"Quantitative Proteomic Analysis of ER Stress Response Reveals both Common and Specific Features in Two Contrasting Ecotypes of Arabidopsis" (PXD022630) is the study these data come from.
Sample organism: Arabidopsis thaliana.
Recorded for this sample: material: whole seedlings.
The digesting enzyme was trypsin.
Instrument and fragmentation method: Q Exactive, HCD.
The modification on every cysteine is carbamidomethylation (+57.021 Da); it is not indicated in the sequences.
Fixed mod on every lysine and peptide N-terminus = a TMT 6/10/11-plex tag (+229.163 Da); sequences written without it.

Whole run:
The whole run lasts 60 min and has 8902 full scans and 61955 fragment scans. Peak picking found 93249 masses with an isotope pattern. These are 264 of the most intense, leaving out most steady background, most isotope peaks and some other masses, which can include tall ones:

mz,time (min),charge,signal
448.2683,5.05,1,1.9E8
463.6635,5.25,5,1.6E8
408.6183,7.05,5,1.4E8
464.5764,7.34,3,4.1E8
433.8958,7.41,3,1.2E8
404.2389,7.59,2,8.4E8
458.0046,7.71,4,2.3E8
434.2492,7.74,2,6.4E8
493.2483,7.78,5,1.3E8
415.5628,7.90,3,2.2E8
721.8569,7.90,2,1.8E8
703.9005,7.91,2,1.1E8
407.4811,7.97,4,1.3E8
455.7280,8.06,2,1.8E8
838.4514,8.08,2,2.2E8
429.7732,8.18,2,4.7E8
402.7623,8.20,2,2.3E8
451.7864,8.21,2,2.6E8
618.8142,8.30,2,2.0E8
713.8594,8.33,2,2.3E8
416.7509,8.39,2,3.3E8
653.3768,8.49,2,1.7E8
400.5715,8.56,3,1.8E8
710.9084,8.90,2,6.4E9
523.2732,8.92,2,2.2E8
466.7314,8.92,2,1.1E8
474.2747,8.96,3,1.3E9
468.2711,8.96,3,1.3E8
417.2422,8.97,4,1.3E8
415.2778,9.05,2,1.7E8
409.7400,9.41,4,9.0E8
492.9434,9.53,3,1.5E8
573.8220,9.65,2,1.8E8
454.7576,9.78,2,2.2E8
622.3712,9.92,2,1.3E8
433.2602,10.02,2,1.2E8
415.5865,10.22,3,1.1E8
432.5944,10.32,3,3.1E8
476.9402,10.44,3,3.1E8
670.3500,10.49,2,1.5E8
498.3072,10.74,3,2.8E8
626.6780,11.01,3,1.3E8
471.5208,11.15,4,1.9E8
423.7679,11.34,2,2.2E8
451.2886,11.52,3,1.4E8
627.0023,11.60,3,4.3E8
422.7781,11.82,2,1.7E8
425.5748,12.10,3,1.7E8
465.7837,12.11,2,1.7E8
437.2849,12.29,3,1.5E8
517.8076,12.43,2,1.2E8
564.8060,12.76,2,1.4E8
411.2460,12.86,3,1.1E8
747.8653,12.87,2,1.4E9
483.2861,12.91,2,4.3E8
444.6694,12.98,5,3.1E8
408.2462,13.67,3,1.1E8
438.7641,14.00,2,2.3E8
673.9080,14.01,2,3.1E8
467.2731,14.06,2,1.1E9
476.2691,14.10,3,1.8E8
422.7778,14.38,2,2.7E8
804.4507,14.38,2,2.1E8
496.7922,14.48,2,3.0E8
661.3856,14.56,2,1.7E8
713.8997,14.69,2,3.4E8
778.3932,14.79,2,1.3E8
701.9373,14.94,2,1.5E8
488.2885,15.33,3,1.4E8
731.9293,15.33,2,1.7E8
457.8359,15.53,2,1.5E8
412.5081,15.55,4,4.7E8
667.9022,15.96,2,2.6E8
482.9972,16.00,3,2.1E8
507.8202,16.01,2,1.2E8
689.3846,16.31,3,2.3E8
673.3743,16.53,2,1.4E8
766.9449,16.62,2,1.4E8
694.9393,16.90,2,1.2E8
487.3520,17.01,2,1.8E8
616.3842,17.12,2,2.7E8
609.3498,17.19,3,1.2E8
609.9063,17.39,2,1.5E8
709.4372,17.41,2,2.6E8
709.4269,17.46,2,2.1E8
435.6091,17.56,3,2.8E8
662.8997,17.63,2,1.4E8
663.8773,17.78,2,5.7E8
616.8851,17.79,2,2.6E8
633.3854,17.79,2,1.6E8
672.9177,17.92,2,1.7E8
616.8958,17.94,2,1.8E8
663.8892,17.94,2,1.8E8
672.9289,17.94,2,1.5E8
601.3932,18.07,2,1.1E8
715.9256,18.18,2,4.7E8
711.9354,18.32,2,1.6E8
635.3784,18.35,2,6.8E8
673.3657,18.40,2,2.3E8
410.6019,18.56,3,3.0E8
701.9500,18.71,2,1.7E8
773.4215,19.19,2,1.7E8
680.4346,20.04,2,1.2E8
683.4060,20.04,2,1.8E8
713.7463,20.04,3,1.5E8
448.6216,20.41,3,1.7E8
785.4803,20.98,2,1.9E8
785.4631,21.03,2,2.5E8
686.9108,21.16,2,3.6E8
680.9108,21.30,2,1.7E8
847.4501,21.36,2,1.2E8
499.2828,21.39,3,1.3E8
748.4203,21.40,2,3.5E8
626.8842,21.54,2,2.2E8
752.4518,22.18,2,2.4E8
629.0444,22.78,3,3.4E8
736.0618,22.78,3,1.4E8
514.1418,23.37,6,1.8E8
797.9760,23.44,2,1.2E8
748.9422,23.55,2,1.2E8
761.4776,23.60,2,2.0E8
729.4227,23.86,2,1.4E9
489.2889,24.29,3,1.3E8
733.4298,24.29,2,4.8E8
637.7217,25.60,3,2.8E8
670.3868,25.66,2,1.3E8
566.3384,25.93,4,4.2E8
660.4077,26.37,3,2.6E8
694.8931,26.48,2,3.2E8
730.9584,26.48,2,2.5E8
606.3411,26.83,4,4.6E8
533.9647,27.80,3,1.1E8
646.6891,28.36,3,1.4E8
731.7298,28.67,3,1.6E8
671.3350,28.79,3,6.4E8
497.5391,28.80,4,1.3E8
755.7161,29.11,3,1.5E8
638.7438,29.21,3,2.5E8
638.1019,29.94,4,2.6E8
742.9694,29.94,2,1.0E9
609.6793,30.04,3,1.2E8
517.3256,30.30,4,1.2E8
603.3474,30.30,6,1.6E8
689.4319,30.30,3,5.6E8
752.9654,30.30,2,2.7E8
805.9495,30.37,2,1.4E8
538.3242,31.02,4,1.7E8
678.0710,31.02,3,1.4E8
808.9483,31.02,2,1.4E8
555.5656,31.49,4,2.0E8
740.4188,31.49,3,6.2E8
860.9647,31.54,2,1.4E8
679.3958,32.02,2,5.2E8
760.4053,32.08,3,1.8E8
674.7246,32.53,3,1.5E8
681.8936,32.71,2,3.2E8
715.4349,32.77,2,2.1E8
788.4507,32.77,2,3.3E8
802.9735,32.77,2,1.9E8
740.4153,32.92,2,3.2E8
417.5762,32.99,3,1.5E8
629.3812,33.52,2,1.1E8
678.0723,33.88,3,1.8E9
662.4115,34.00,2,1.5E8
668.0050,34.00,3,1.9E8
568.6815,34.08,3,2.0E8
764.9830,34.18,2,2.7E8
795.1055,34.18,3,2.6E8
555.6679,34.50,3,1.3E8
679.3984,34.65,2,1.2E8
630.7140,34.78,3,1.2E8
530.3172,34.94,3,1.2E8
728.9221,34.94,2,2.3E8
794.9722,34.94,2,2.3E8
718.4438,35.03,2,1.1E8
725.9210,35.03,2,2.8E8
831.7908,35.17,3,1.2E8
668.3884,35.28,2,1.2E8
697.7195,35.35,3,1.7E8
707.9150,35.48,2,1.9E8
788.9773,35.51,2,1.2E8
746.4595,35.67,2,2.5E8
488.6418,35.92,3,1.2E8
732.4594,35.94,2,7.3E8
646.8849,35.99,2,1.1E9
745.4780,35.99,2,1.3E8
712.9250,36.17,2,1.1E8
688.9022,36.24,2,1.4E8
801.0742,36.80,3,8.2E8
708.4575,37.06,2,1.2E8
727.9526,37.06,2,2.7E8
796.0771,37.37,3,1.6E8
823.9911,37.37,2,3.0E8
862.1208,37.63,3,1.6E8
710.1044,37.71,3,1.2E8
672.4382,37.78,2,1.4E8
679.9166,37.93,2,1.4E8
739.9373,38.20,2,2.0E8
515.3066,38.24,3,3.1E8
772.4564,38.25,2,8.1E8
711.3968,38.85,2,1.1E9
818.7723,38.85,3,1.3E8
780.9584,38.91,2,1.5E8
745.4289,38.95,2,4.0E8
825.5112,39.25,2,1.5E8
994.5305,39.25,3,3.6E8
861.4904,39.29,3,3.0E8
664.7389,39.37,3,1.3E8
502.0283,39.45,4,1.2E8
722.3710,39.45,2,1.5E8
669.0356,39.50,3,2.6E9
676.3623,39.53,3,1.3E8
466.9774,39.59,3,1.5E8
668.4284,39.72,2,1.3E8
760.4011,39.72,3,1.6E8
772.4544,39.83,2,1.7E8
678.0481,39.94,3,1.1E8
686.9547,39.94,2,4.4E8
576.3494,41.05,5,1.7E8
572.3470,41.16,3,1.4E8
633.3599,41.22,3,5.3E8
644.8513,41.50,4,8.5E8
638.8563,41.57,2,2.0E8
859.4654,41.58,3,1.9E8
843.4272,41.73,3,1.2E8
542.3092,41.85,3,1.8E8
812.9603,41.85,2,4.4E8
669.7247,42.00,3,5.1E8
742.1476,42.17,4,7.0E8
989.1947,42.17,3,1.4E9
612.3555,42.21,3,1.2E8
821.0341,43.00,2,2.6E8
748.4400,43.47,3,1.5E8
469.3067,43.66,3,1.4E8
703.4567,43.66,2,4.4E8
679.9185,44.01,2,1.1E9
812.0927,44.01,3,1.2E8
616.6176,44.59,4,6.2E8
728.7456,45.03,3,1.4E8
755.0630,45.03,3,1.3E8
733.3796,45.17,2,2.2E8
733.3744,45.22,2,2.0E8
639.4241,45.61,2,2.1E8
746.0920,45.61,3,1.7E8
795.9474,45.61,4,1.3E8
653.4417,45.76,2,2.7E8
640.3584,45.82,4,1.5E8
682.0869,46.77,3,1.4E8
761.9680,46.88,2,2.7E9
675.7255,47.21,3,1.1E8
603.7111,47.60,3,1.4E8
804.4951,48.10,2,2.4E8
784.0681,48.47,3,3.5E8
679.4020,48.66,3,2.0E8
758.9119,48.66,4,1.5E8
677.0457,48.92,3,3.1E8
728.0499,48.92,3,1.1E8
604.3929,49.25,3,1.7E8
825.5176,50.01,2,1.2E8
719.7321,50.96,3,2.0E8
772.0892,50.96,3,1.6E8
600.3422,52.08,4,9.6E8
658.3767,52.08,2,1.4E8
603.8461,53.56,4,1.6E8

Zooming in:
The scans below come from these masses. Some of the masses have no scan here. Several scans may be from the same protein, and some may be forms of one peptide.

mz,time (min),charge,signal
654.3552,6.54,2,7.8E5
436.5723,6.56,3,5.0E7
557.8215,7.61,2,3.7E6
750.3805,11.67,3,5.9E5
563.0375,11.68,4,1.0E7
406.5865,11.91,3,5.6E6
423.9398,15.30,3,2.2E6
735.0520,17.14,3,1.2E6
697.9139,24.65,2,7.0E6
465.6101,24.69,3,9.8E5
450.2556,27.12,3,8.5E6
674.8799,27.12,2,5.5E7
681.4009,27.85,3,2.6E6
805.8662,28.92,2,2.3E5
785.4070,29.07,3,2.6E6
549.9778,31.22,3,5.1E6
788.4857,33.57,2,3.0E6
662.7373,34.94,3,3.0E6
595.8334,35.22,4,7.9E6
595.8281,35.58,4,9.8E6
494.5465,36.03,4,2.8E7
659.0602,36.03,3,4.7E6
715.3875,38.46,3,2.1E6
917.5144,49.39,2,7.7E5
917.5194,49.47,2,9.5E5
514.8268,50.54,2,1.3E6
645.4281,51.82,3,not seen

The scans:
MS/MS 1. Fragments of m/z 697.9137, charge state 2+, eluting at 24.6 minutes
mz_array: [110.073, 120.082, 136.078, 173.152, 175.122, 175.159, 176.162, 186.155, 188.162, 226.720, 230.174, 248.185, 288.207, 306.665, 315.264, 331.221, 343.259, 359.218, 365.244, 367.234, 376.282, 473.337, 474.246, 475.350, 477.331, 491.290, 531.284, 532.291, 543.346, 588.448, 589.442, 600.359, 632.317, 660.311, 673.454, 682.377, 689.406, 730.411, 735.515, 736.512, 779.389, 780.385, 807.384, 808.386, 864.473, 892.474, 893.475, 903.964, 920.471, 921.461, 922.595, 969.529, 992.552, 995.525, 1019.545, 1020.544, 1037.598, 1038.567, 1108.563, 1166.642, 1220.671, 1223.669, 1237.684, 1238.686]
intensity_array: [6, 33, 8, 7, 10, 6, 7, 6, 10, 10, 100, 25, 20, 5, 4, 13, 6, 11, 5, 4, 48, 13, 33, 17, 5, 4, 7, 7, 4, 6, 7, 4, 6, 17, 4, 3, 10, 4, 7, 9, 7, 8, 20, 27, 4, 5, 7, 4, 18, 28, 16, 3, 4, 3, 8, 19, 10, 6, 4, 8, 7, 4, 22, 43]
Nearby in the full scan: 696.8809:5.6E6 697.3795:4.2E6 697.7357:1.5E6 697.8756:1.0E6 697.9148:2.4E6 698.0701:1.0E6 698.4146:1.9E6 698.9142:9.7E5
Potential peptides:
#1 EDGEFLVK (99%)
Identified fragments: 376.282 (y1 +K) | 475.350 (y2 +V) | 735.515 (y4 +FL) | 359.218 (b1 +E) | 474.246 (b2 +D) | 660.311 (b4 +GE) | 807.384 (b5 +F) | 920.471 (b6 +L) | 1019.545 (b7 +V) | 331.221 (a1) | 632.317 (a4) | 779.389 (a5) | 892.474 (a6) | 689.406 (prec-NH3²⁺) | 120.082 (imm. F) | 230.174 (intact tag)

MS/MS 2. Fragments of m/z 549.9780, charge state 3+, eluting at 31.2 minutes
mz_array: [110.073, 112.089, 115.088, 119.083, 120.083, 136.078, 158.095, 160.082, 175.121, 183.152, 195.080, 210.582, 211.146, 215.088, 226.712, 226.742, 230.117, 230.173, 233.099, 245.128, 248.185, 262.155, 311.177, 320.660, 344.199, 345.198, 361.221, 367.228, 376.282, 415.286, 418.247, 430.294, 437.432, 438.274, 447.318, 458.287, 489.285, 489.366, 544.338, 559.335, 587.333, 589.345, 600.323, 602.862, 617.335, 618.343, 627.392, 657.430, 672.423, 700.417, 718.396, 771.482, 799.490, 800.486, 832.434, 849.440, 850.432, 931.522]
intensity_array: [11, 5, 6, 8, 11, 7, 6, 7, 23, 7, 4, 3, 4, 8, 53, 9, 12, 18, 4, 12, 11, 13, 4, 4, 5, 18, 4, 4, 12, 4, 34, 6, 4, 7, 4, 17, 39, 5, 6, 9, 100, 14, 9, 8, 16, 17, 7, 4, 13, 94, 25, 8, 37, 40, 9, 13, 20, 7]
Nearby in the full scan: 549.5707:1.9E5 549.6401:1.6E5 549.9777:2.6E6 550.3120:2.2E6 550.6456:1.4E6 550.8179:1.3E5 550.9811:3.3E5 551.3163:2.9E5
Potential peptides:
#1 DIELVMTQAGVSR (99%)
Identified fragments: 175.121 (y1 +R) | 262.155 (y2 +S) | 361.221 (y3 +V) | 418.247 (y4 +G) | 489.285 (y5 +A) | 718.396 (y7 +TQ) | 849.440 (y8 +M) | 345.198 (b1 +D) | 458.287 (b2 +I) | 587.333 (b3 +E) | 700.417 (b4 +L) | 799.490 (b5 +V) | 158.095 (y1-NH3) | 245.128 (y2-NH3) | 344.199 (y3-NH3) | 600.323 (y6-NH3) | 430.294 (a2) | 559.335 (a3) | 672.423 (a4) | 771.482 (a5) | 215.088 (internal-MT-H2O) | 230.117 (internal-TQ) | 233.099 (internal-MT) | 112.089 (imm. R-NH3) | 230.173 (intact tag)

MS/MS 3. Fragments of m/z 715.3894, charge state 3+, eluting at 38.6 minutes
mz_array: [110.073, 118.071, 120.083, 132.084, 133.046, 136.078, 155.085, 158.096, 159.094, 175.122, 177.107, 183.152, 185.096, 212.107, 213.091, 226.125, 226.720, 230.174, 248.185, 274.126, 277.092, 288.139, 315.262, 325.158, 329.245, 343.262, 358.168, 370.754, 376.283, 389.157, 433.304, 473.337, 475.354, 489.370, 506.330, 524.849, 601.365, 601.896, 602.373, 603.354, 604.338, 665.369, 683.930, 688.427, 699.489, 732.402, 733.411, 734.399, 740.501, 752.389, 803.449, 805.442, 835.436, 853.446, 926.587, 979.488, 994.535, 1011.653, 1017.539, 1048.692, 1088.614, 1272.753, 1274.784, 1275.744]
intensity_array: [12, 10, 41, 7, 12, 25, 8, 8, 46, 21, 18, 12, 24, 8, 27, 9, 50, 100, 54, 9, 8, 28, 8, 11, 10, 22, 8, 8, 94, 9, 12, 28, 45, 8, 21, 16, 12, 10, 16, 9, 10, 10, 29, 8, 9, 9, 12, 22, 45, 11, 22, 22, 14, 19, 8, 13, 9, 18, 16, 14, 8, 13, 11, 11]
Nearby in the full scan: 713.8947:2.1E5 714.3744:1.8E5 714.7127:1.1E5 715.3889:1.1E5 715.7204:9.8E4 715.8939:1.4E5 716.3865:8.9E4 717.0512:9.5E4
Potential peptides: none found

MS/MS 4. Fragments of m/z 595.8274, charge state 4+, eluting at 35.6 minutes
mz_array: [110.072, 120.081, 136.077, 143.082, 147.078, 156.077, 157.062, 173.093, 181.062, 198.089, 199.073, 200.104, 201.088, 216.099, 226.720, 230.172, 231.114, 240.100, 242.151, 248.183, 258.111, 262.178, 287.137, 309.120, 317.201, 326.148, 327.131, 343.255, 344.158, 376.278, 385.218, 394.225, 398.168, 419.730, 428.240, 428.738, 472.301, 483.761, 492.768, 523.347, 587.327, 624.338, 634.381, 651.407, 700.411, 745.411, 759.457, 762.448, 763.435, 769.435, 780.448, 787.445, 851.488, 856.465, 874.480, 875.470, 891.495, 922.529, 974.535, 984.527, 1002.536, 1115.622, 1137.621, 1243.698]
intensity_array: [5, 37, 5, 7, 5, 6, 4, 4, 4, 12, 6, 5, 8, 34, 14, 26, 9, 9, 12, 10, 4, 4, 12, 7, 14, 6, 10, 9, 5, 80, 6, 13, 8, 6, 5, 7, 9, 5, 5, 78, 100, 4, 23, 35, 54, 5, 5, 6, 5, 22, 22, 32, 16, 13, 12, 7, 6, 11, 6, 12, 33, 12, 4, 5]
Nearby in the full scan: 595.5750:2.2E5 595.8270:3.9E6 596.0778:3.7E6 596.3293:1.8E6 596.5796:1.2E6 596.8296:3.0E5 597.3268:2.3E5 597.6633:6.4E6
Potential peptides:
#1 IEDLSSQIQSQAAEQFK (90%)
#2 IEDLSSQLQSQAAEQFK (10%)
Mass alone cannot separate the I and L versions.
Identified fragments (top candidate): 376.278 (y1 +K) | 523.347 (y2 +F) | 262.178 (y2²⁺) | 651.407 (y3 +Q) | 780.448 (y4 +E) | 851.488 (y5 +A) | 922.529 (y6 +A) | 1137.621 (y8 +SQ) | 343.255 (b1 +I) | 472.301 (b2 +E) | 587.327 (b3 +D) | 700.411 (b4 +L) | 787.445 (b5 +S) | 874.480 (b6 +S) | 1002.536 (b7 +Q) | 1115.622 (b8 +I) | 634.381 (y3-NH3) | 762.448 (y4-H2O) | 624.338 (y9-H2O²⁺) | 769.435 (b5-H2O) | 856.465 (b6-H2O) | 984.527 (b7-H2O) | 759.457 (a5) | 974.535 (a7) | 143.082 (internal-AA) | 173.093 (internal-AE-CO) | 198.089 (internal-SQ-H2O) | 200.104 (internal-QA) | 201.088 (internal-AE) | 216.099 (internal-SQ) | 240.100 (internal-EQ-H2O) | 242.151 (internal-QI) | 258.111 (internal-EQ) | 287.137 (internal-SQA) | 326.148 (internal-QSQ-H2O) | 344.158 (internal-QSQ) | 120.081 (imm. F) | 230.172 (intact tag) | 875.470 (b6+i)

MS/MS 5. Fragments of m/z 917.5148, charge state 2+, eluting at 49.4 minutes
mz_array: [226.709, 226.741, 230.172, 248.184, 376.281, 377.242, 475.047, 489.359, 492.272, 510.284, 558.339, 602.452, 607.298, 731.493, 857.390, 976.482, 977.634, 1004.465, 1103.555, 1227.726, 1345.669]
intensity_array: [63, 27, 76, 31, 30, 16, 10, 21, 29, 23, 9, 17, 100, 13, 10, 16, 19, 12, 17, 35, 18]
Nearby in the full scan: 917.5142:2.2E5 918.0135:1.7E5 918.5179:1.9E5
Potential peptides:
#1 FDN(deam)SYFVELLK (99%)
Identified fragments: 376.281 (y1 +K) | 489.359 (y2 +L) | 602.452 (y3 +L) | 731.493 (y4 +E) | 977.634 (y6 +FV) | 1227.726 (y8 +SY) | 377.242 (b1 +F) | 492.272 (b2 +D) | 607.298 (b3 +N(deam)) | 857.390 (b5 +SY) | 1004.465 (b6 +F) | 1103.555 (b7 +V) | 1345.669 (b9 +EL) | 976.482 (a6) | 230.172 (intact tag)

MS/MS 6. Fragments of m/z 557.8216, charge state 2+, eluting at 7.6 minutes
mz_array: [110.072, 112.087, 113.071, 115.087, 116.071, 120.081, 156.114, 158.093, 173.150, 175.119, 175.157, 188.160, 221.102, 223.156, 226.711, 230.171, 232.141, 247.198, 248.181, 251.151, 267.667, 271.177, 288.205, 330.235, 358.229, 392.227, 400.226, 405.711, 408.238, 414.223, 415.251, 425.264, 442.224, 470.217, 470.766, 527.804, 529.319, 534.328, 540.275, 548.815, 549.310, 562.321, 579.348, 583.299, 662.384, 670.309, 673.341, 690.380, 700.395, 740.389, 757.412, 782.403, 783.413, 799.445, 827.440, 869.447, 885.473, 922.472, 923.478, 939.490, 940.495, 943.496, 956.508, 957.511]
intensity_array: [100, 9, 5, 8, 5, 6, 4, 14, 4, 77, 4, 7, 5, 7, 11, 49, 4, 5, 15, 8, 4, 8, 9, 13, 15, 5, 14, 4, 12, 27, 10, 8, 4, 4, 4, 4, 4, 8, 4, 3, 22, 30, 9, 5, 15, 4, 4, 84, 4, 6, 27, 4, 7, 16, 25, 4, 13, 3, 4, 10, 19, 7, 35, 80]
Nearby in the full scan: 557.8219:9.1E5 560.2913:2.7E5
Potential peptides:
#1 QGFQHLR (90%)
Identified fragments: 175.119 (y1 +R) | 288.205 (y2 +L) | 425.264 (y3 +H) | 700.395 (y5 +FQ) | 757.412 (y6 +G) | 358.229 (b1 +Q) | 415.251 (b2 +G) | 562.321 (b3 +F) | 690.380 (b4 +Q) | 827.440 (b5 +H) | 414.223 (b5²⁺) | 470.766 (b6²⁺ +L) | 158.093 (y1-NH3) | 271.177 (y2-NH3) | 408.238 (y3-NH3) | 740.389 (y6-NH3) | 405.711 (b5-NH3²⁺) | 330.235 (a1) | 534.328 (a3) | 662.384 (a4) | 799.445 (a5) | 548.815 (prec-H2O²⁺) | 549.310 (prec-NH3²⁺) | 223.156 (internal-HL-CO) | 251.151 (internal-HL) | 470.217 (internal-GFQH) | 110.072 (imm. H) | 112.087 (imm. R-NH3) | 120.081 (imm. F) | 230.171 (intact tag)

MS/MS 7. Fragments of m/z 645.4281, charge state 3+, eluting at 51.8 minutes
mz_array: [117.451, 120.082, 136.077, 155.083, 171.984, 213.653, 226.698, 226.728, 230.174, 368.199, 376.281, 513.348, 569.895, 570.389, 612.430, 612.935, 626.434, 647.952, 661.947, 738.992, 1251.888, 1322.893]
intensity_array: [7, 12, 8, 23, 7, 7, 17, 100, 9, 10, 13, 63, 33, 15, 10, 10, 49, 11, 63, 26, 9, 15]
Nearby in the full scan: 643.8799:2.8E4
Potential peptides: no confident match

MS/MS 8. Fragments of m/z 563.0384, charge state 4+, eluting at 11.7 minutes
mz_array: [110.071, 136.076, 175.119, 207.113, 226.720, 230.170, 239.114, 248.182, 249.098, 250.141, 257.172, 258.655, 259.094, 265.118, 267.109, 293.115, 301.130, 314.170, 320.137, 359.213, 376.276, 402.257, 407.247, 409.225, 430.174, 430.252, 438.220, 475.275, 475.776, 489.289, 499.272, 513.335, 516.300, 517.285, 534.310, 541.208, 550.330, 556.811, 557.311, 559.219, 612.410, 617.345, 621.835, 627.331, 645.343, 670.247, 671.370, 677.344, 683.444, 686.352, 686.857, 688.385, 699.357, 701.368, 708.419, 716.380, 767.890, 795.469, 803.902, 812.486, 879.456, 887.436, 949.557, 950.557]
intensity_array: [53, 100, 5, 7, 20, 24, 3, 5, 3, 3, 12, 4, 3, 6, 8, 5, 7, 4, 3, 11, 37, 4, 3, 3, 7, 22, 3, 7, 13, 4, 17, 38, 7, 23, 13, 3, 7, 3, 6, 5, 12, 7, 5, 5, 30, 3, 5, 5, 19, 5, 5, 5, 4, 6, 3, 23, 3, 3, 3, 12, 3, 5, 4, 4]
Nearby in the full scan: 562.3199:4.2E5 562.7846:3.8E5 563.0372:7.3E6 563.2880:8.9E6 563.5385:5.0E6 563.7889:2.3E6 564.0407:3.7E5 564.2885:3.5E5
Potential peptides:
#1 EASQAYEEYHEAVHK (90%)
Identified fragments: 376.276 (y1 +K) | 513.335 (y2 +H) | 257.172 (y2²⁺) | 612.410 (y3 +V) | 683.444 (y4 +A) | 812.486 (y5 +E) | 949.557 (y6 +H) | 475.275 (y6²⁺) | 556.811 (y7²⁺ +Y) | 359.213 (b1 +E) | 430.252 (b2 +A) | 517.285 (b3 +S) | 645.343 (b4 +Q) | 716.380 (b5 +A) | 879.456 (b6 +Y) | 795.469 (y5-NH3) | 677.344 (y9-NH3²⁺) | 499.272 (b3-H2O) | 627.331 (b4-H2O) | 699.357 (b5-NH3) | 402.257 (a2) | 489.289 (a3) | 617.345 (a4) | 688.385 (a5) | 239.114 (internal-HE-CO) | 249.098 (internal-HE-H2O) | 259.094 (internal-EE) | 265.118 (internal-YE-CO) | 267.109 (internal-HE) | 293.115 (internal-YE) | 301.130 (internal-YH) | 430.174 (internal-EYH) | 559.219 (internal-EEYH) | 110.071 (imm. H) | 136.076 (imm. Y) | 230.170 (intact tag) | 950.557 (y6+i)

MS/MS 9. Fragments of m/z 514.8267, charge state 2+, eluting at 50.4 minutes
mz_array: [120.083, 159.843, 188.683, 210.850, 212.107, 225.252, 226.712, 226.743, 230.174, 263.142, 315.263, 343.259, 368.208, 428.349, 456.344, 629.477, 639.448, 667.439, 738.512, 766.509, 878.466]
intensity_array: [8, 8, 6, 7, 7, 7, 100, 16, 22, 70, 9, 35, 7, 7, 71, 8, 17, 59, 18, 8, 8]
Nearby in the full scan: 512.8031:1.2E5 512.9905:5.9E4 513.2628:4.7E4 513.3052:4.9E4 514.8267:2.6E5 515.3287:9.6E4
Potential peptides: unassigned

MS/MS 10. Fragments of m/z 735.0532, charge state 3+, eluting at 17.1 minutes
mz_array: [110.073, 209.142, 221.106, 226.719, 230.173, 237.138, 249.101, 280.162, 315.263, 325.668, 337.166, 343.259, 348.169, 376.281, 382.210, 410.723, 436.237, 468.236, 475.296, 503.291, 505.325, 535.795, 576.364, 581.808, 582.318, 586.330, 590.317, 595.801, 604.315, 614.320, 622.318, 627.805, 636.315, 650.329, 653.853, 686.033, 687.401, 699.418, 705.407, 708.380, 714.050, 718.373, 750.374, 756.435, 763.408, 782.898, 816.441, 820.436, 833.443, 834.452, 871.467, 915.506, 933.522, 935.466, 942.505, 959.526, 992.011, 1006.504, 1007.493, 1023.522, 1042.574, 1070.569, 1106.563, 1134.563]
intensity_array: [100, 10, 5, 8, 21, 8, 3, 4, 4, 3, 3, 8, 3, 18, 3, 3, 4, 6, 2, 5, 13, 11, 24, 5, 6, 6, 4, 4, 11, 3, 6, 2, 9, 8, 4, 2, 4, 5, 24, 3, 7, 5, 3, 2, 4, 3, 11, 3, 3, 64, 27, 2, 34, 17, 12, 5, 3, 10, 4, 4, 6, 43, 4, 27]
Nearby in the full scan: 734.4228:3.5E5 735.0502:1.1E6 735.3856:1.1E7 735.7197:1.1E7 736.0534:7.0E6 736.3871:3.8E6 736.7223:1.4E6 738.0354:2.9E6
Potential peptides: no reliable match
Several fragments fit a peptide of similar m/z: ICM(ox)LGDAQHVEEAEK [z=3] - 376.281 (y1) | 503.291 (b2) | 505.325 (y2) | 576.364 (y3) | 650.329 (b3) | 705.407 (y4) | 763.408 (b4) | 820.436 (b5) | 834.452 (y5) | 933.522 (y6) | 935.466 (b6) | 1070.569 (y7) | 1134.563 (b8)

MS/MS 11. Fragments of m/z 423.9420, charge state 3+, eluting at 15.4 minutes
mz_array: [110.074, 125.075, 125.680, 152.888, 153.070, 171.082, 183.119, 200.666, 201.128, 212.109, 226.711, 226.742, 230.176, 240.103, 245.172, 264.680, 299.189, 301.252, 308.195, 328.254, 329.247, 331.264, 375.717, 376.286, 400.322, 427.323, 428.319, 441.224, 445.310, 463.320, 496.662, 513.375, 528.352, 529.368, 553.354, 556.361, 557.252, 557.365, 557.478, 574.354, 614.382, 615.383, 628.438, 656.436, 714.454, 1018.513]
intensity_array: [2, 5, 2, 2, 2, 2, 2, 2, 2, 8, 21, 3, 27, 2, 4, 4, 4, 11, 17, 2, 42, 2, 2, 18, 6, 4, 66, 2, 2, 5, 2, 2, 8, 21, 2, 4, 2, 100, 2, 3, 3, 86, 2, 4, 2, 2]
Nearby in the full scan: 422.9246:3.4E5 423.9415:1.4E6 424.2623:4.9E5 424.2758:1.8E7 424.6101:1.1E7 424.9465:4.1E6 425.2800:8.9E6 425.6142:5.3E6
Potential peptides:
#1 VVEVTHK (80%)
#2 none of these (20%)
Identified fragments: 376.286 (y1 +K) | 329.247 (b1 +V) | 428.319 (b2 +V) | 557.365 (b3 +E) | 656.436 (b4 +V) | 299.189 (y3-NH3²⁺) | 301.252 (a1) | 400.322 (a2) | 529.368 (a3) | 628.438 (a4) | 183.119 (internal-VT-H2O) | 201.128 (internal-VT) | 110.074 (imm. H) | 230.176 (intact tag)

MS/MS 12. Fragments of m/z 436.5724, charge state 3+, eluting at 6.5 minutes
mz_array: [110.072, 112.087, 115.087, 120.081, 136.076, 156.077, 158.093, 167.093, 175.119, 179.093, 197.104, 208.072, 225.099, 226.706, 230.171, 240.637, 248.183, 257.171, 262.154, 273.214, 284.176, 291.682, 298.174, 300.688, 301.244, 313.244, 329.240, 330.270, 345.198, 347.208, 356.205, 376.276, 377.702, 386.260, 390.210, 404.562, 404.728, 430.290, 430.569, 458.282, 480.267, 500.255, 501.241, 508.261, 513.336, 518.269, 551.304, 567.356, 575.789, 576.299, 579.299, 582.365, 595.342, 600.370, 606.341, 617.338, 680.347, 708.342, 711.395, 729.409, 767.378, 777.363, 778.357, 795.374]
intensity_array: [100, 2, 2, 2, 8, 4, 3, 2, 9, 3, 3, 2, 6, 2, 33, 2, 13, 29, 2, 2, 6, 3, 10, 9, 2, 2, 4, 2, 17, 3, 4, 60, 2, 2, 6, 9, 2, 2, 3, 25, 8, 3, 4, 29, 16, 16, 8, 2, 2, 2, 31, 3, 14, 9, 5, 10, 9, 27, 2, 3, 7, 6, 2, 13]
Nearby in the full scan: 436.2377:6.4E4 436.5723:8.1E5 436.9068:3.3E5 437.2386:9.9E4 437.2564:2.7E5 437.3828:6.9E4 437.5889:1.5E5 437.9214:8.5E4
Potential peptides:
#1 DYAESHK (90%)
Identified fragments: 376.276 (y1 +K) | 513.336 (y2 +H) | 257.171 (y2²⁺) | 600.370 (y3 +S) | 300.688 (y3²⁺) | 729.409 (y4 +E) | 345.198 (b1 +D) | 508.261 (b2 +Y) | 579.299 (b3 +A) | 708.342 (b4 +E) | 795.374 (b5 +S) | 582.365 (y3-H2O) | 291.682 (y3-H2O²⁺) | 711.395 (y4-H2O) | 356.205 (y4-H2O²⁺) | 777.363 (b5-H2O) | 480.267 (a2) | 551.304 (a3) | 680.347 (a4) | 767.378 (a5) | 430.569 (prec-H2O³⁺) | 197.104 (internal-SH-CO) | 225.099 (internal-SH) | 110.072 (imm. H) | 136.076 (imm. Y) | 230.171 (intact tag) | 778.357 (b5-H2O+i)

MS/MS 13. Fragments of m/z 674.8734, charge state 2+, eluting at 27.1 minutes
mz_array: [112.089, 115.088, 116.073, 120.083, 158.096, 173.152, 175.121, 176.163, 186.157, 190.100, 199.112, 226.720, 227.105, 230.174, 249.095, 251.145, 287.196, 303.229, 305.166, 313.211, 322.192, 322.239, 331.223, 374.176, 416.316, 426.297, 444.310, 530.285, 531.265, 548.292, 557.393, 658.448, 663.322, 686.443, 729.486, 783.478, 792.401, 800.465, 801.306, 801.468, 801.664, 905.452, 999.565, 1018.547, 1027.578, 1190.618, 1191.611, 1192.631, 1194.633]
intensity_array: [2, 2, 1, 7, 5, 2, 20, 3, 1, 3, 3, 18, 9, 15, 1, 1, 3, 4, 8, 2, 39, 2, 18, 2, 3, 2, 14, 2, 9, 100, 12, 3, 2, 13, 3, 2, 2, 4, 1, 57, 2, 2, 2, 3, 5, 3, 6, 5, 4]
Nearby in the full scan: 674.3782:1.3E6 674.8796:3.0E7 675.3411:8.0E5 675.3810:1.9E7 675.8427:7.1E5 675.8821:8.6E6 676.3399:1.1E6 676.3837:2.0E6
Potential peptides:
#1 TLLEDPEFR (99%)
Identified fragments: 175.121 (y1 +R) | 322.192 (y2 +F) | 548.292 (y4 +PE) | 663.322 (y5 +D) | 905.452 (y7 +LE) | 1018.547 (y8 +L) | 331.223 (b1 +T) | 444.310 (b2 +L) | 557.393 (b3 +L) | 686.443 (b4 +E) | 801.468 (b5 +D) | 1027.578 (b7 +PE) | 158.096 (y1-NH3) | 305.166 (y2-NH3) | 530.285 (y4-H2O) | 531.265 (y4-NH3) | 426.297 (b2-H2O) | 303.229 (a1) | 416.316 (a2) | 658.448 (a4) | 999.565 (a7) | 199.112 (internal-PE-CO) | 227.105 (internal-PE) | 374.176 (internal-PEF) | 112.089 (imm. R-NH3) | 120.083 (imm. F) | 230.174 (intact tag)

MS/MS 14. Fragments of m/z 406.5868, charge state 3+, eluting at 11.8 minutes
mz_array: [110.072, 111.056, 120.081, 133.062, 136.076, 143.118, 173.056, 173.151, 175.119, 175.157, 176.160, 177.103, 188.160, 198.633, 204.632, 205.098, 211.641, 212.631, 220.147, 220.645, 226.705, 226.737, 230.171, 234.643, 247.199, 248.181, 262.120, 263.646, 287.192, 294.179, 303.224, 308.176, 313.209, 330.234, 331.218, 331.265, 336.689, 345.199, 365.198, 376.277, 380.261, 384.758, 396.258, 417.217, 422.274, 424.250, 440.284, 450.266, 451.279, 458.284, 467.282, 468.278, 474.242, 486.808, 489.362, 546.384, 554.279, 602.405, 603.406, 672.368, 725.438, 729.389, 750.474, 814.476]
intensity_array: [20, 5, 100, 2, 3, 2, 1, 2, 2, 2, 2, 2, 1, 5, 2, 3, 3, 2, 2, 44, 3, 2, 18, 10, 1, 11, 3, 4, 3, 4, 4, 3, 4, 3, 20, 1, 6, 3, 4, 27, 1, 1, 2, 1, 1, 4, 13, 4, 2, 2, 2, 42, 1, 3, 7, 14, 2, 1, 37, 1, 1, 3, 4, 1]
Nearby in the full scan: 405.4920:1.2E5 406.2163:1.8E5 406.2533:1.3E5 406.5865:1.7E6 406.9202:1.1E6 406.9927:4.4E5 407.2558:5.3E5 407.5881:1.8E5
Potential peptides:
#1 THFGGLK (99%)
Identified fragments: 376.277 (y1 +K) | 489.362 (y2 +L) | 546.384 (y3 +G) | 603.406 (y4 +G) | 750.474 (y5 +F) | 331.218 (b1 +T) | 468.278 (b2 +H) | 234.643 (b2²⁺) | 308.176 (b3²⁺ +F) | 672.368 (b4 +G) | 336.689 (b4²⁺) | 729.389 (b5 +G) | 365.198 (b5²⁺) | 450.266 (b2-H2O) | 303.224 (a1) | 440.284 (a2) | 177.103 (internal-FG-CO) | 205.098 (internal-FG) | 262.120 (internal-FGG) | 110.072 (imm. H) | 120.081 (imm. F) | 230.171 (intact tag)

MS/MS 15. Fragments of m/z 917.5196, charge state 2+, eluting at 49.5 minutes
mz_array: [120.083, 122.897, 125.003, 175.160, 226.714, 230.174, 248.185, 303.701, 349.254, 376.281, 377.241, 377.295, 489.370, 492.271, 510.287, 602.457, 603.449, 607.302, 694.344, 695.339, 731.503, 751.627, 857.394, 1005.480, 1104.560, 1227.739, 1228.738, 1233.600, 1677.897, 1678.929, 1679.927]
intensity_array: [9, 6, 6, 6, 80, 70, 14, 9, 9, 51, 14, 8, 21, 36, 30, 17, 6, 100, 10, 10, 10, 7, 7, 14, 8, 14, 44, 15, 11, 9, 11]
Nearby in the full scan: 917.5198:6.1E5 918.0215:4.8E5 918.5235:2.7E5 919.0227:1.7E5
The same precursor as scan 5 and at about the same time. The peaks in common include that scan's b2, b3, b5, y1, y2, y3, y4 and y8.
Potential peptides:
#1 FDN(deam)SYFVELLK (99%)
Identified fragments: 376.281 (y1 +K) | 489.370 (y2 +L) | 602.457 (y3 +L) | 731.503 (y4 +E) | 1227.739 (y8) | 377.241 (b1 +F) | 492.271 (b2 +D) | 607.302 (b3 +N(deam)) | 694.344 (b4 +S) | 857.394 (b5 +Y) | 349.254 (a1) | 120.083 (imm. F) | 230.174 (intact tag)

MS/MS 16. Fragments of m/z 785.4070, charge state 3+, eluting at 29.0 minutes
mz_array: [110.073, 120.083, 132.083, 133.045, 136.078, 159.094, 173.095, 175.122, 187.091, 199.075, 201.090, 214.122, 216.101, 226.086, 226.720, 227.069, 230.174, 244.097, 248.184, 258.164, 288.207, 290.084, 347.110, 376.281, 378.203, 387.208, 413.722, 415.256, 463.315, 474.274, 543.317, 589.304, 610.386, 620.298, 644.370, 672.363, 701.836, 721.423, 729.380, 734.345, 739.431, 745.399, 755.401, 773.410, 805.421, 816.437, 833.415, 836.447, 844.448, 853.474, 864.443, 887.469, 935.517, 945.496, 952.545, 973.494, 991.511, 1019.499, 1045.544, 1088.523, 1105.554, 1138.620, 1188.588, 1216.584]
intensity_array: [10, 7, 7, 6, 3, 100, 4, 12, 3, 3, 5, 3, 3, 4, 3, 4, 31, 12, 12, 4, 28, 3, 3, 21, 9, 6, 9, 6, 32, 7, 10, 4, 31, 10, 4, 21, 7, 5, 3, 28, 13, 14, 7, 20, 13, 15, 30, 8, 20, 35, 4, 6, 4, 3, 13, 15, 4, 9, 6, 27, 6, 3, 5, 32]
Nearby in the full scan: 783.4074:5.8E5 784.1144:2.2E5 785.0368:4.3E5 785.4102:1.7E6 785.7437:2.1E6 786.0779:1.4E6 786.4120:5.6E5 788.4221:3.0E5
Potential peptides:
#1 GQQETAEDQWVNEFSK (99%)
Identified fragments: 376.281 (y1 +K) | 463.315 (y2 +S) | 610.386 (y3 +F) | 739.431 (y4 +E) | 853.474 (y5 +N) | 952.545 (y6 +V) | 1138.620 (y7 +W) | 415.256 (b2 +GQ) | 543.317 (b3 +Q) | 672.363 (b4 +E) | 773.410 (b5 +T) | 844.448 (b6 +A) | 973.494 (b7 +E) | 1088.523 (b8 +D) | 1216.584 (b9 +Q) | 721.423 (y4-H2O) | 836.447 (y5-NH3) | 935.517 (y6-NH3) | 833.415 (y12-NH3²⁺) | 755.401 (b5-H2O) | 644.370 (a4) | 945.496 (a7) | 1188.588 (a9) | 173.095 (internal-TA) | 201.090 (internal-AE) | 214.122 (internal-VN) | 216.101 (internal-DQ-CO) | 244.097 (internal-DQ) | 120.083 (imm. F) | 159.094 (imm. W) | 230.174 (intact tag)
Likely interfering peptide: MGSDNVWCEGTAAGVDADLR [z=3] - 175.122 (y1) | 288.207 (y2) | 474.274 (y4) | 589.304 (y5) | 620.298 (b4) | 734.345 (b5) | 745.399 (y7) | 816.437 (y8) | 887.469 (y9) | 1019.499 (b7) | 1045.544 (y11)

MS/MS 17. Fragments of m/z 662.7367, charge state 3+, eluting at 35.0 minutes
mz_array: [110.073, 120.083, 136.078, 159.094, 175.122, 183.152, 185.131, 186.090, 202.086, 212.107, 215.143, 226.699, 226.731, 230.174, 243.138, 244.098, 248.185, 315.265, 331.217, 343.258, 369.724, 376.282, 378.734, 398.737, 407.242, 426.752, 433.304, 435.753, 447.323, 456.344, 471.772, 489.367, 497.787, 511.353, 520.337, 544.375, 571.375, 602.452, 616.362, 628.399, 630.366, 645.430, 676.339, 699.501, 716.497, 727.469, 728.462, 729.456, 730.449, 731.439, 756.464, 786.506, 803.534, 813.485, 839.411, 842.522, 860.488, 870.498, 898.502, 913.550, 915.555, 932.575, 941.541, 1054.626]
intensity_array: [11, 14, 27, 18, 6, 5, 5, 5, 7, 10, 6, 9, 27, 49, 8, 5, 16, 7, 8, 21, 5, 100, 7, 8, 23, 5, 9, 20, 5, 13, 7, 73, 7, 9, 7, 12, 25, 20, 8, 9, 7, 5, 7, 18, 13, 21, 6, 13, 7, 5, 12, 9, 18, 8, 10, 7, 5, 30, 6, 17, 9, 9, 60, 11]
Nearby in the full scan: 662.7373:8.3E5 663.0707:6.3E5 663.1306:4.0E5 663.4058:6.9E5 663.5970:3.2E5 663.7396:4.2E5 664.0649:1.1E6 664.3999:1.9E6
Potential peptides:
#1 LIDGQGGALESNLIK (99%)
Identified fragments: 376.282 (y1 +K) | 489.367 (y2 +I) | 602.452 (y3 +L) | 716.497 (y4 +N) | 803.534 (y5 +S) | 932.575 (y6 +E) | 343.258 (b1 +L) | 456.344 (b2 +I) | 571.375 (b3 +D) | 628.399 (b4 +G) | 756.464 (b5 +Q) | 813.485 (b6 +G) | 870.498 (b7 +G) | 941.541 (b8 +A) | 1054.626 (b9 +L) | 786.506 (y5-NH3) | 915.555 (y6-NH3) | 315.265 (a1) | 728.462 (a5) | 913.550 (a8) | 185.131 (internal-AL) | 186.090 (internal-GQ) | 202.086 (internal-SN) | 215.143 (internal-LE-CO) | 243.138 (internal-LE) | 230.174 (intact tag)

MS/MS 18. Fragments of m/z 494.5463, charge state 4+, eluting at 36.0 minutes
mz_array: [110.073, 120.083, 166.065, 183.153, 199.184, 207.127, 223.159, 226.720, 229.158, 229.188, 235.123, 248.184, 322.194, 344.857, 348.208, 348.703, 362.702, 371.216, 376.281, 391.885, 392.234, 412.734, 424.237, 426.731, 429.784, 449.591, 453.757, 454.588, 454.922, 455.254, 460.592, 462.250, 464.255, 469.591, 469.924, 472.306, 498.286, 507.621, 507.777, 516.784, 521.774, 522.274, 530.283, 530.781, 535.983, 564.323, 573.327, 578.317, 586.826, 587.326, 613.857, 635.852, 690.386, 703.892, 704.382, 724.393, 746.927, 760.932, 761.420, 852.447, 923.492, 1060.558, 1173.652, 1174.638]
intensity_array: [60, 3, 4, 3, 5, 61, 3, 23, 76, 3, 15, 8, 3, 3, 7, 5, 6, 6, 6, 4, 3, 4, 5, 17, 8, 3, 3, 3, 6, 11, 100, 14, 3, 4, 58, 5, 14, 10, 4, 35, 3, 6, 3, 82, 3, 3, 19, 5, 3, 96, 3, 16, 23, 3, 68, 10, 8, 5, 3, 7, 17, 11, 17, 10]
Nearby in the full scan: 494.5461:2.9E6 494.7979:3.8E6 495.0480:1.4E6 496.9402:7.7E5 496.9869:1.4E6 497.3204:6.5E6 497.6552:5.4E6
Potential peptides:
#1 LEDHQAHLPHLILPL (99%)
Identified fragments: 229.158 (y2 +PL) | 472.306 (b2 +LE) | 587.326 (b3 +D) | 724.393 (b4 +H) | 362.702 (b4²⁺) | 852.447 (b5 +Q) | 426.731 (b5²⁺) | 923.492 (b6 +A) | 462.250 (b6²⁺) | 1060.558 (b7 +H) | 530.781 (b7²⁺) | 1173.652 (b8 +L) | 391.885 (b8³⁺) | 635.852 (b9²⁺ +P) | 424.237 (b9³⁺) | 704.382 (b10²⁺ +H) | 469.924 (b10³⁺) | 760.932 (b11²⁺ +L) | 507.621 (b11³⁺) | 521.774 (b7-H2O²⁺) | 522.274 (b7-NH3²⁺) | 578.317 (b8-H2O²⁺) | 207.127 (internal-PH-CO) | 235.123 (internal-PH) | 322.194 (internal-AHL) | 348.208 (internal-HLP) | 110.073 (imm. H) | 1174.638 (b8+i)

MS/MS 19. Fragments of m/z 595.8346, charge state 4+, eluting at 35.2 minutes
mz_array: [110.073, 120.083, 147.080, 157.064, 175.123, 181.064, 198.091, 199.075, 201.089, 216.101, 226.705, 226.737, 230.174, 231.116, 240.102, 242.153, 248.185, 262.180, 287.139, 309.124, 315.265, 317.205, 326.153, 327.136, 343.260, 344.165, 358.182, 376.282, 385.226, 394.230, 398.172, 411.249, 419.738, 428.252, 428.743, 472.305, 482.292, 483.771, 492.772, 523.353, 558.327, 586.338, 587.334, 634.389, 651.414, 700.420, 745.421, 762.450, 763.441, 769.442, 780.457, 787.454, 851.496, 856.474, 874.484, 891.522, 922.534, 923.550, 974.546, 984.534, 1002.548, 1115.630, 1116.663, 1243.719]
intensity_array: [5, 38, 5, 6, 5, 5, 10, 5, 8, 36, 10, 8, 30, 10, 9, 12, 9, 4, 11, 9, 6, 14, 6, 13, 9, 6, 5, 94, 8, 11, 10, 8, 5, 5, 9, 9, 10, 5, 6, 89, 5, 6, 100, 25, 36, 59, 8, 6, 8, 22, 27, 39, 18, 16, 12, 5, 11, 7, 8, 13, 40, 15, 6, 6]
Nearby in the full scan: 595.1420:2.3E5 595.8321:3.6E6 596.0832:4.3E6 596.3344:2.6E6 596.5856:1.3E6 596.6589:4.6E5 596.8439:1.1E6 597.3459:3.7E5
The same precursor as scan 4 and at about the same time. Recurring here: that scan's b8, y1, y2, y2²⁺, y3, y4, y5 and y6.
Potential peptides:
#1 IEDLSSQIQSQAAEQFK (90%)
#2 IEDLSSQLQSQAAEQFK (10%)
Mass alone cannot separate the I and L versions.
Identified fragments (top candidate): 376.282 (y1 +K) | 523.353 (y2 +F) | 262.180 (y2²⁺) | 651.414 (y3 +Q) | 780.457 (y4 +E) | 851.496 (y5 +A) | 922.534 (y6 +A) | 343.260 (b1 +I) | 472.305 (b2 +E) | 587.334 (b3 +D) | 700.420 (b4 +L) | 787.454 (b5 +S) | 874.484 (b6 +S) | 1002.548 (b7 +Q) | 1115.630 (b8 +I) | 634.389 (y3-NH3) | 762.450 (y4-H2O) | 769.442 (b5-H2O) | 856.474 (b6-H2O) | 984.534 (b7-H2O) | 315.265 (a1) | 974.546 (a7) | 198.091 (internal-SQ-H2O) | 201.089 (internal-AE) | 216.101 (internal-SQ) | 242.153 (internal-QI) | 287.139 (internal-SQA) | 326.153 (internal-QSQ-H2O) | 344.165 (internal-QSQ) | 358.182 (internal-SQAA) | 120.083 (imm. F) | 230.174 (intact tag) | 923.550 (y6+i)

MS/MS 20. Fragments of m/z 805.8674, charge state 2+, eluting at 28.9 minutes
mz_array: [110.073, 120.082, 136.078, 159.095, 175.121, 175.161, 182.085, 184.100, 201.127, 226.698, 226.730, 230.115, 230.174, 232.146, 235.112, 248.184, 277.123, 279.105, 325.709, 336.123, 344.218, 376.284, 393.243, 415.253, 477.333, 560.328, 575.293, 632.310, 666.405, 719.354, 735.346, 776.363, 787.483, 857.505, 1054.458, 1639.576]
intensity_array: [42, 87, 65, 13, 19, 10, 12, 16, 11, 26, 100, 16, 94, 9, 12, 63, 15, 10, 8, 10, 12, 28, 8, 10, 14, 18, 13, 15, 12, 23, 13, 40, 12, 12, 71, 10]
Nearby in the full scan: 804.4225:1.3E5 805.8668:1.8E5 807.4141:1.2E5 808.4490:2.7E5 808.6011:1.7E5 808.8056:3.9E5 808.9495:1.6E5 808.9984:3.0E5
Potential peptides:
#1 NACGSGYDFEVY (99%)
Identified fragments: 182.085 (y1 +Y) | 344.218 (b1 +N) | 415.253 (b2 +A) | 575.293 (b3 +C) | 632.310 (b4 +G) | 719.354 (b5 +S) | 776.363 (b6 +G) | 1054.458 (b8 +YD) | 336.123 (internal-GYD) | 120.082 (imm. F) | 136.078 (imm. Y) | 230.174 (intact tag)

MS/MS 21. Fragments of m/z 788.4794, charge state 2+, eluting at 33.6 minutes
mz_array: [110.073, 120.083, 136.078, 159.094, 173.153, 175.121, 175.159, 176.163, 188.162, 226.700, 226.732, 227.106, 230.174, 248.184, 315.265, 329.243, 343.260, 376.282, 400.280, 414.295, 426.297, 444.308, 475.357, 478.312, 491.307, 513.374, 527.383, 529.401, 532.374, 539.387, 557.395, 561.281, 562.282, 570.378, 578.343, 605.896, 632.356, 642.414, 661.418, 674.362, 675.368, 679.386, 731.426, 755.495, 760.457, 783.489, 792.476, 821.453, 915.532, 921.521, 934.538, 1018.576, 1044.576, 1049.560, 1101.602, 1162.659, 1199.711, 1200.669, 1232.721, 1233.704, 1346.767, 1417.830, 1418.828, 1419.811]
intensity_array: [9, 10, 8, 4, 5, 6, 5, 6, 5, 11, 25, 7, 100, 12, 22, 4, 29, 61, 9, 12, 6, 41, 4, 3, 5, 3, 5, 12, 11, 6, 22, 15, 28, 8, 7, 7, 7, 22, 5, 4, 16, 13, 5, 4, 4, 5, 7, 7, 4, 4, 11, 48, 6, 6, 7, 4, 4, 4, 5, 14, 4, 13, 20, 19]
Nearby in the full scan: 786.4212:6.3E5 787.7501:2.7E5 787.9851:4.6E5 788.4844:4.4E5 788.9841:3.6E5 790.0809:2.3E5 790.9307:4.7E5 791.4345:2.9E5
Potential peptides:
#1 IALDLCEGVK (99%)
Identified fragments: 376.282 (y1 +K) | 475.357 (y2 +V) | 532.374 (y3 +G) | 661.418 (y4 +E) | 821.453 (y5 +C) | 934.538 (y6 +L) | 1049.560 (y7 +D) | 1162.659 (y8 +L) | 343.260 (b1 +I) | 414.295 (b2 +A) | 527.383 (b3 +L) | 642.414 (b4 +D) | 755.495 (b5 +L) | 915.532 (b6 +C) | 1044.576 (b7 +E) | 1101.602 (b8 +G) | 1200.669 (b9 +V) | 315.265 (a1) | 230.174 (intact tag)
Likely interfering peptide: ITIPEITSDK [z=2] - 444.308 (b2) | 491.307 (y2) | 557.395 (b3) | 578.343 (y3) | 679.386 (y4) | 783.489 (b5) | 792.476 (y5) | 921.521 (y6) | 1018.576 (y7) | 1232.721 (y9)

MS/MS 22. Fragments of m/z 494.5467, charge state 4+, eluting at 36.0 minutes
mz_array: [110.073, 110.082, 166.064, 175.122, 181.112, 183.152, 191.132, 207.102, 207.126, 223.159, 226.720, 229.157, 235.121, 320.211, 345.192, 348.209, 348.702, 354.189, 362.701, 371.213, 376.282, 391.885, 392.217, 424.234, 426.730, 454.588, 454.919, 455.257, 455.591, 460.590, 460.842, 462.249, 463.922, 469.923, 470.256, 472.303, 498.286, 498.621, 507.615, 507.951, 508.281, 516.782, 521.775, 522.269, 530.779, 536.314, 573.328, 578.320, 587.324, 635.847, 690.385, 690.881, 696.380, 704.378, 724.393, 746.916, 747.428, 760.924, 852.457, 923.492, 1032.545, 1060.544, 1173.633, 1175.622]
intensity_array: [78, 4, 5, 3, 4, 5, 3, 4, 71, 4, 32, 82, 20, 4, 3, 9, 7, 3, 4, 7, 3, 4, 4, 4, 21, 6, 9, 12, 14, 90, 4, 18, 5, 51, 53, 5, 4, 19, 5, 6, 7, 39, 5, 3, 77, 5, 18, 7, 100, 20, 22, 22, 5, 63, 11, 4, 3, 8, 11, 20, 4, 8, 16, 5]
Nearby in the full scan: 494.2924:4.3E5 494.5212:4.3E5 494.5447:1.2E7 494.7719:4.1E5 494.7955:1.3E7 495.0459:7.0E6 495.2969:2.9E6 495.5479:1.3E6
Same precursor as scan 18 and at about the same time. The peaks in common include scan 18's b8³⁺, b9²⁺, b9³⁺, b10²⁺, b10³⁺, b11²⁺, b11³⁺ and y2.
Potential peptides:
#1 LEDHQAHLPHLILPL (99%)
Identified fragments: 229.157 (y2 +PL) | 472.303 (b2 +LE) | 587.324 (b3 +D) | 724.393 (b4 +H) | 362.701 (b4²⁺) | 852.457 (b5 +Q) | 426.730 (b5²⁺) | 923.492 (b6 +A) | 462.249 (b6²⁺) | 1060.544 (b7 +H) | 530.779 (b7²⁺) | 354.189 (b7³⁺) | 1173.633 (b8 +L) | 391.885 (b8³⁺) | 635.847 (b9²⁺ +P) | 424.234 (b9³⁺) | 704.378 (b10²⁺ +H) | 469.923 (b10³⁺) | 760.924 (b11²⁺ +L) | 507.615 (b11³⁺) | 521.775 (b7-H2O²⁺) | 522.269 (b7-NH3²⁺) | 578.320 (b8-H2O²⁺) | 1032.545 (a7) | 207.126 (internal-PH-CO) | 235.121 (internal-PH) | 348.209 (internal-HLP) | 110.073 (imm. H) | 392.217 (b8³⁺+i) | 470.256 (b10³⁺+i) | 507.951 (b11³⁺+i) | 508.281 (b11³⁺+2i)

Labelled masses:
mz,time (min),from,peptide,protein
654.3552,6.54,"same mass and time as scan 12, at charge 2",DYAESHK,APX3
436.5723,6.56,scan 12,DYAESHK,APX3
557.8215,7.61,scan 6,QGFQHLR,APX3
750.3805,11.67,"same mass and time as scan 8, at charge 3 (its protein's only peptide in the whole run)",EASQAYEEYHEAVHK,NAI2 (rests on one peptide)
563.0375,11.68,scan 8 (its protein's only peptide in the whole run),EASQAYEEYHEAVHK,NAI2 (rests on one peptide)
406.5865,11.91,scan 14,THFGGLK,At5g08530
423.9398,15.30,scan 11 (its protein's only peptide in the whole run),VVEVTHK (uncertain),"Uncharacterized protein (A0A5S9XGZ6), if the peptide is right (rests on one peptide)"
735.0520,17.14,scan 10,unlabelled,-
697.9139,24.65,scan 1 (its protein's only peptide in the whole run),EDGEFLVK,Urease accessory protein G (A0A7G2EHD2) (rests on one peptide)
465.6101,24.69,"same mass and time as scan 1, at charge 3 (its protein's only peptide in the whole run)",EDGEFLVK,Urease accessory protein G (A0A7G2EHD2) (rests on one peptide)
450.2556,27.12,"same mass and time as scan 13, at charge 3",TLLEDPEFR,APX3
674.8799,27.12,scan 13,TLLEDPEFR,APX3
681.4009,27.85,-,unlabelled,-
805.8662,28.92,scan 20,NACGSGYDFEVY,At5g08530
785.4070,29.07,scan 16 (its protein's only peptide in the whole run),GQQETAEDQWVNEFSK,PEX5 (rests on one peptide)
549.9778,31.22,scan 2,DIELVMTQAGVSR,At3g12390
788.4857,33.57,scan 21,IALDLCEGVK,APX3
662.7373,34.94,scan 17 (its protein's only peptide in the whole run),LIDGQGGALESNLIK,Transducin family protein / WD-40 repeat family protein (F4IJ68) (rests on one peptide)
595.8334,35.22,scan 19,IEDLSSQIQSQAAEQFK,At3g12390 (or a close relative)
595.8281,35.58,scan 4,IEDLSSQIQSQAAEQFK,At3g12390 (or a close relative)
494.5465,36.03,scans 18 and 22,LEDHQAHLPHLILPL,Thioredoxin-like protein Clot (A0A178UN17)
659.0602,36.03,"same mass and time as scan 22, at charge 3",LEDHQAHLPHLILPL,Thioredoxin-like protein Clot (A0A178UN17)
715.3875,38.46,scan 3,unlabelled,-
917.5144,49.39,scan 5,FDN(deam)SYFVELLK,APX3 (or a close relative)
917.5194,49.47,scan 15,FDN(deam)SYFVELLK,APX3 (or a close relative)
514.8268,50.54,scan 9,unlabelled,-
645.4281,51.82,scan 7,unlabelled,-

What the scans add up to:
- Scans 2, 4 and 19: 2 peptides of Nascent polypeptide-associated complex subunit alpha-like protein 1 (At3g12390, Q9LHG9). These scans cover residues 118-134 and 168-180 of its 203 residues. 1 of the peptides could also come from a close relative.
- Scans 5, 6, 12, 13, 15 and 21: 5 peptides of L-ascorbate peroxidase 3 (APX3, Q42564). These scans cover residues 74-83, 134-140, 183-193, 207-215 and 231-237 of its 287 residues. 1 of the peptides could also come from a close relative.
- Scans 14 and 20: 2 peptides of NADH dehydrogenase [ubiquinone] flavoprotein 1, mitochondrial (At5g08530, Q9FNN5). These scans cover residues 53-59 and 208-219 of its 486 residues.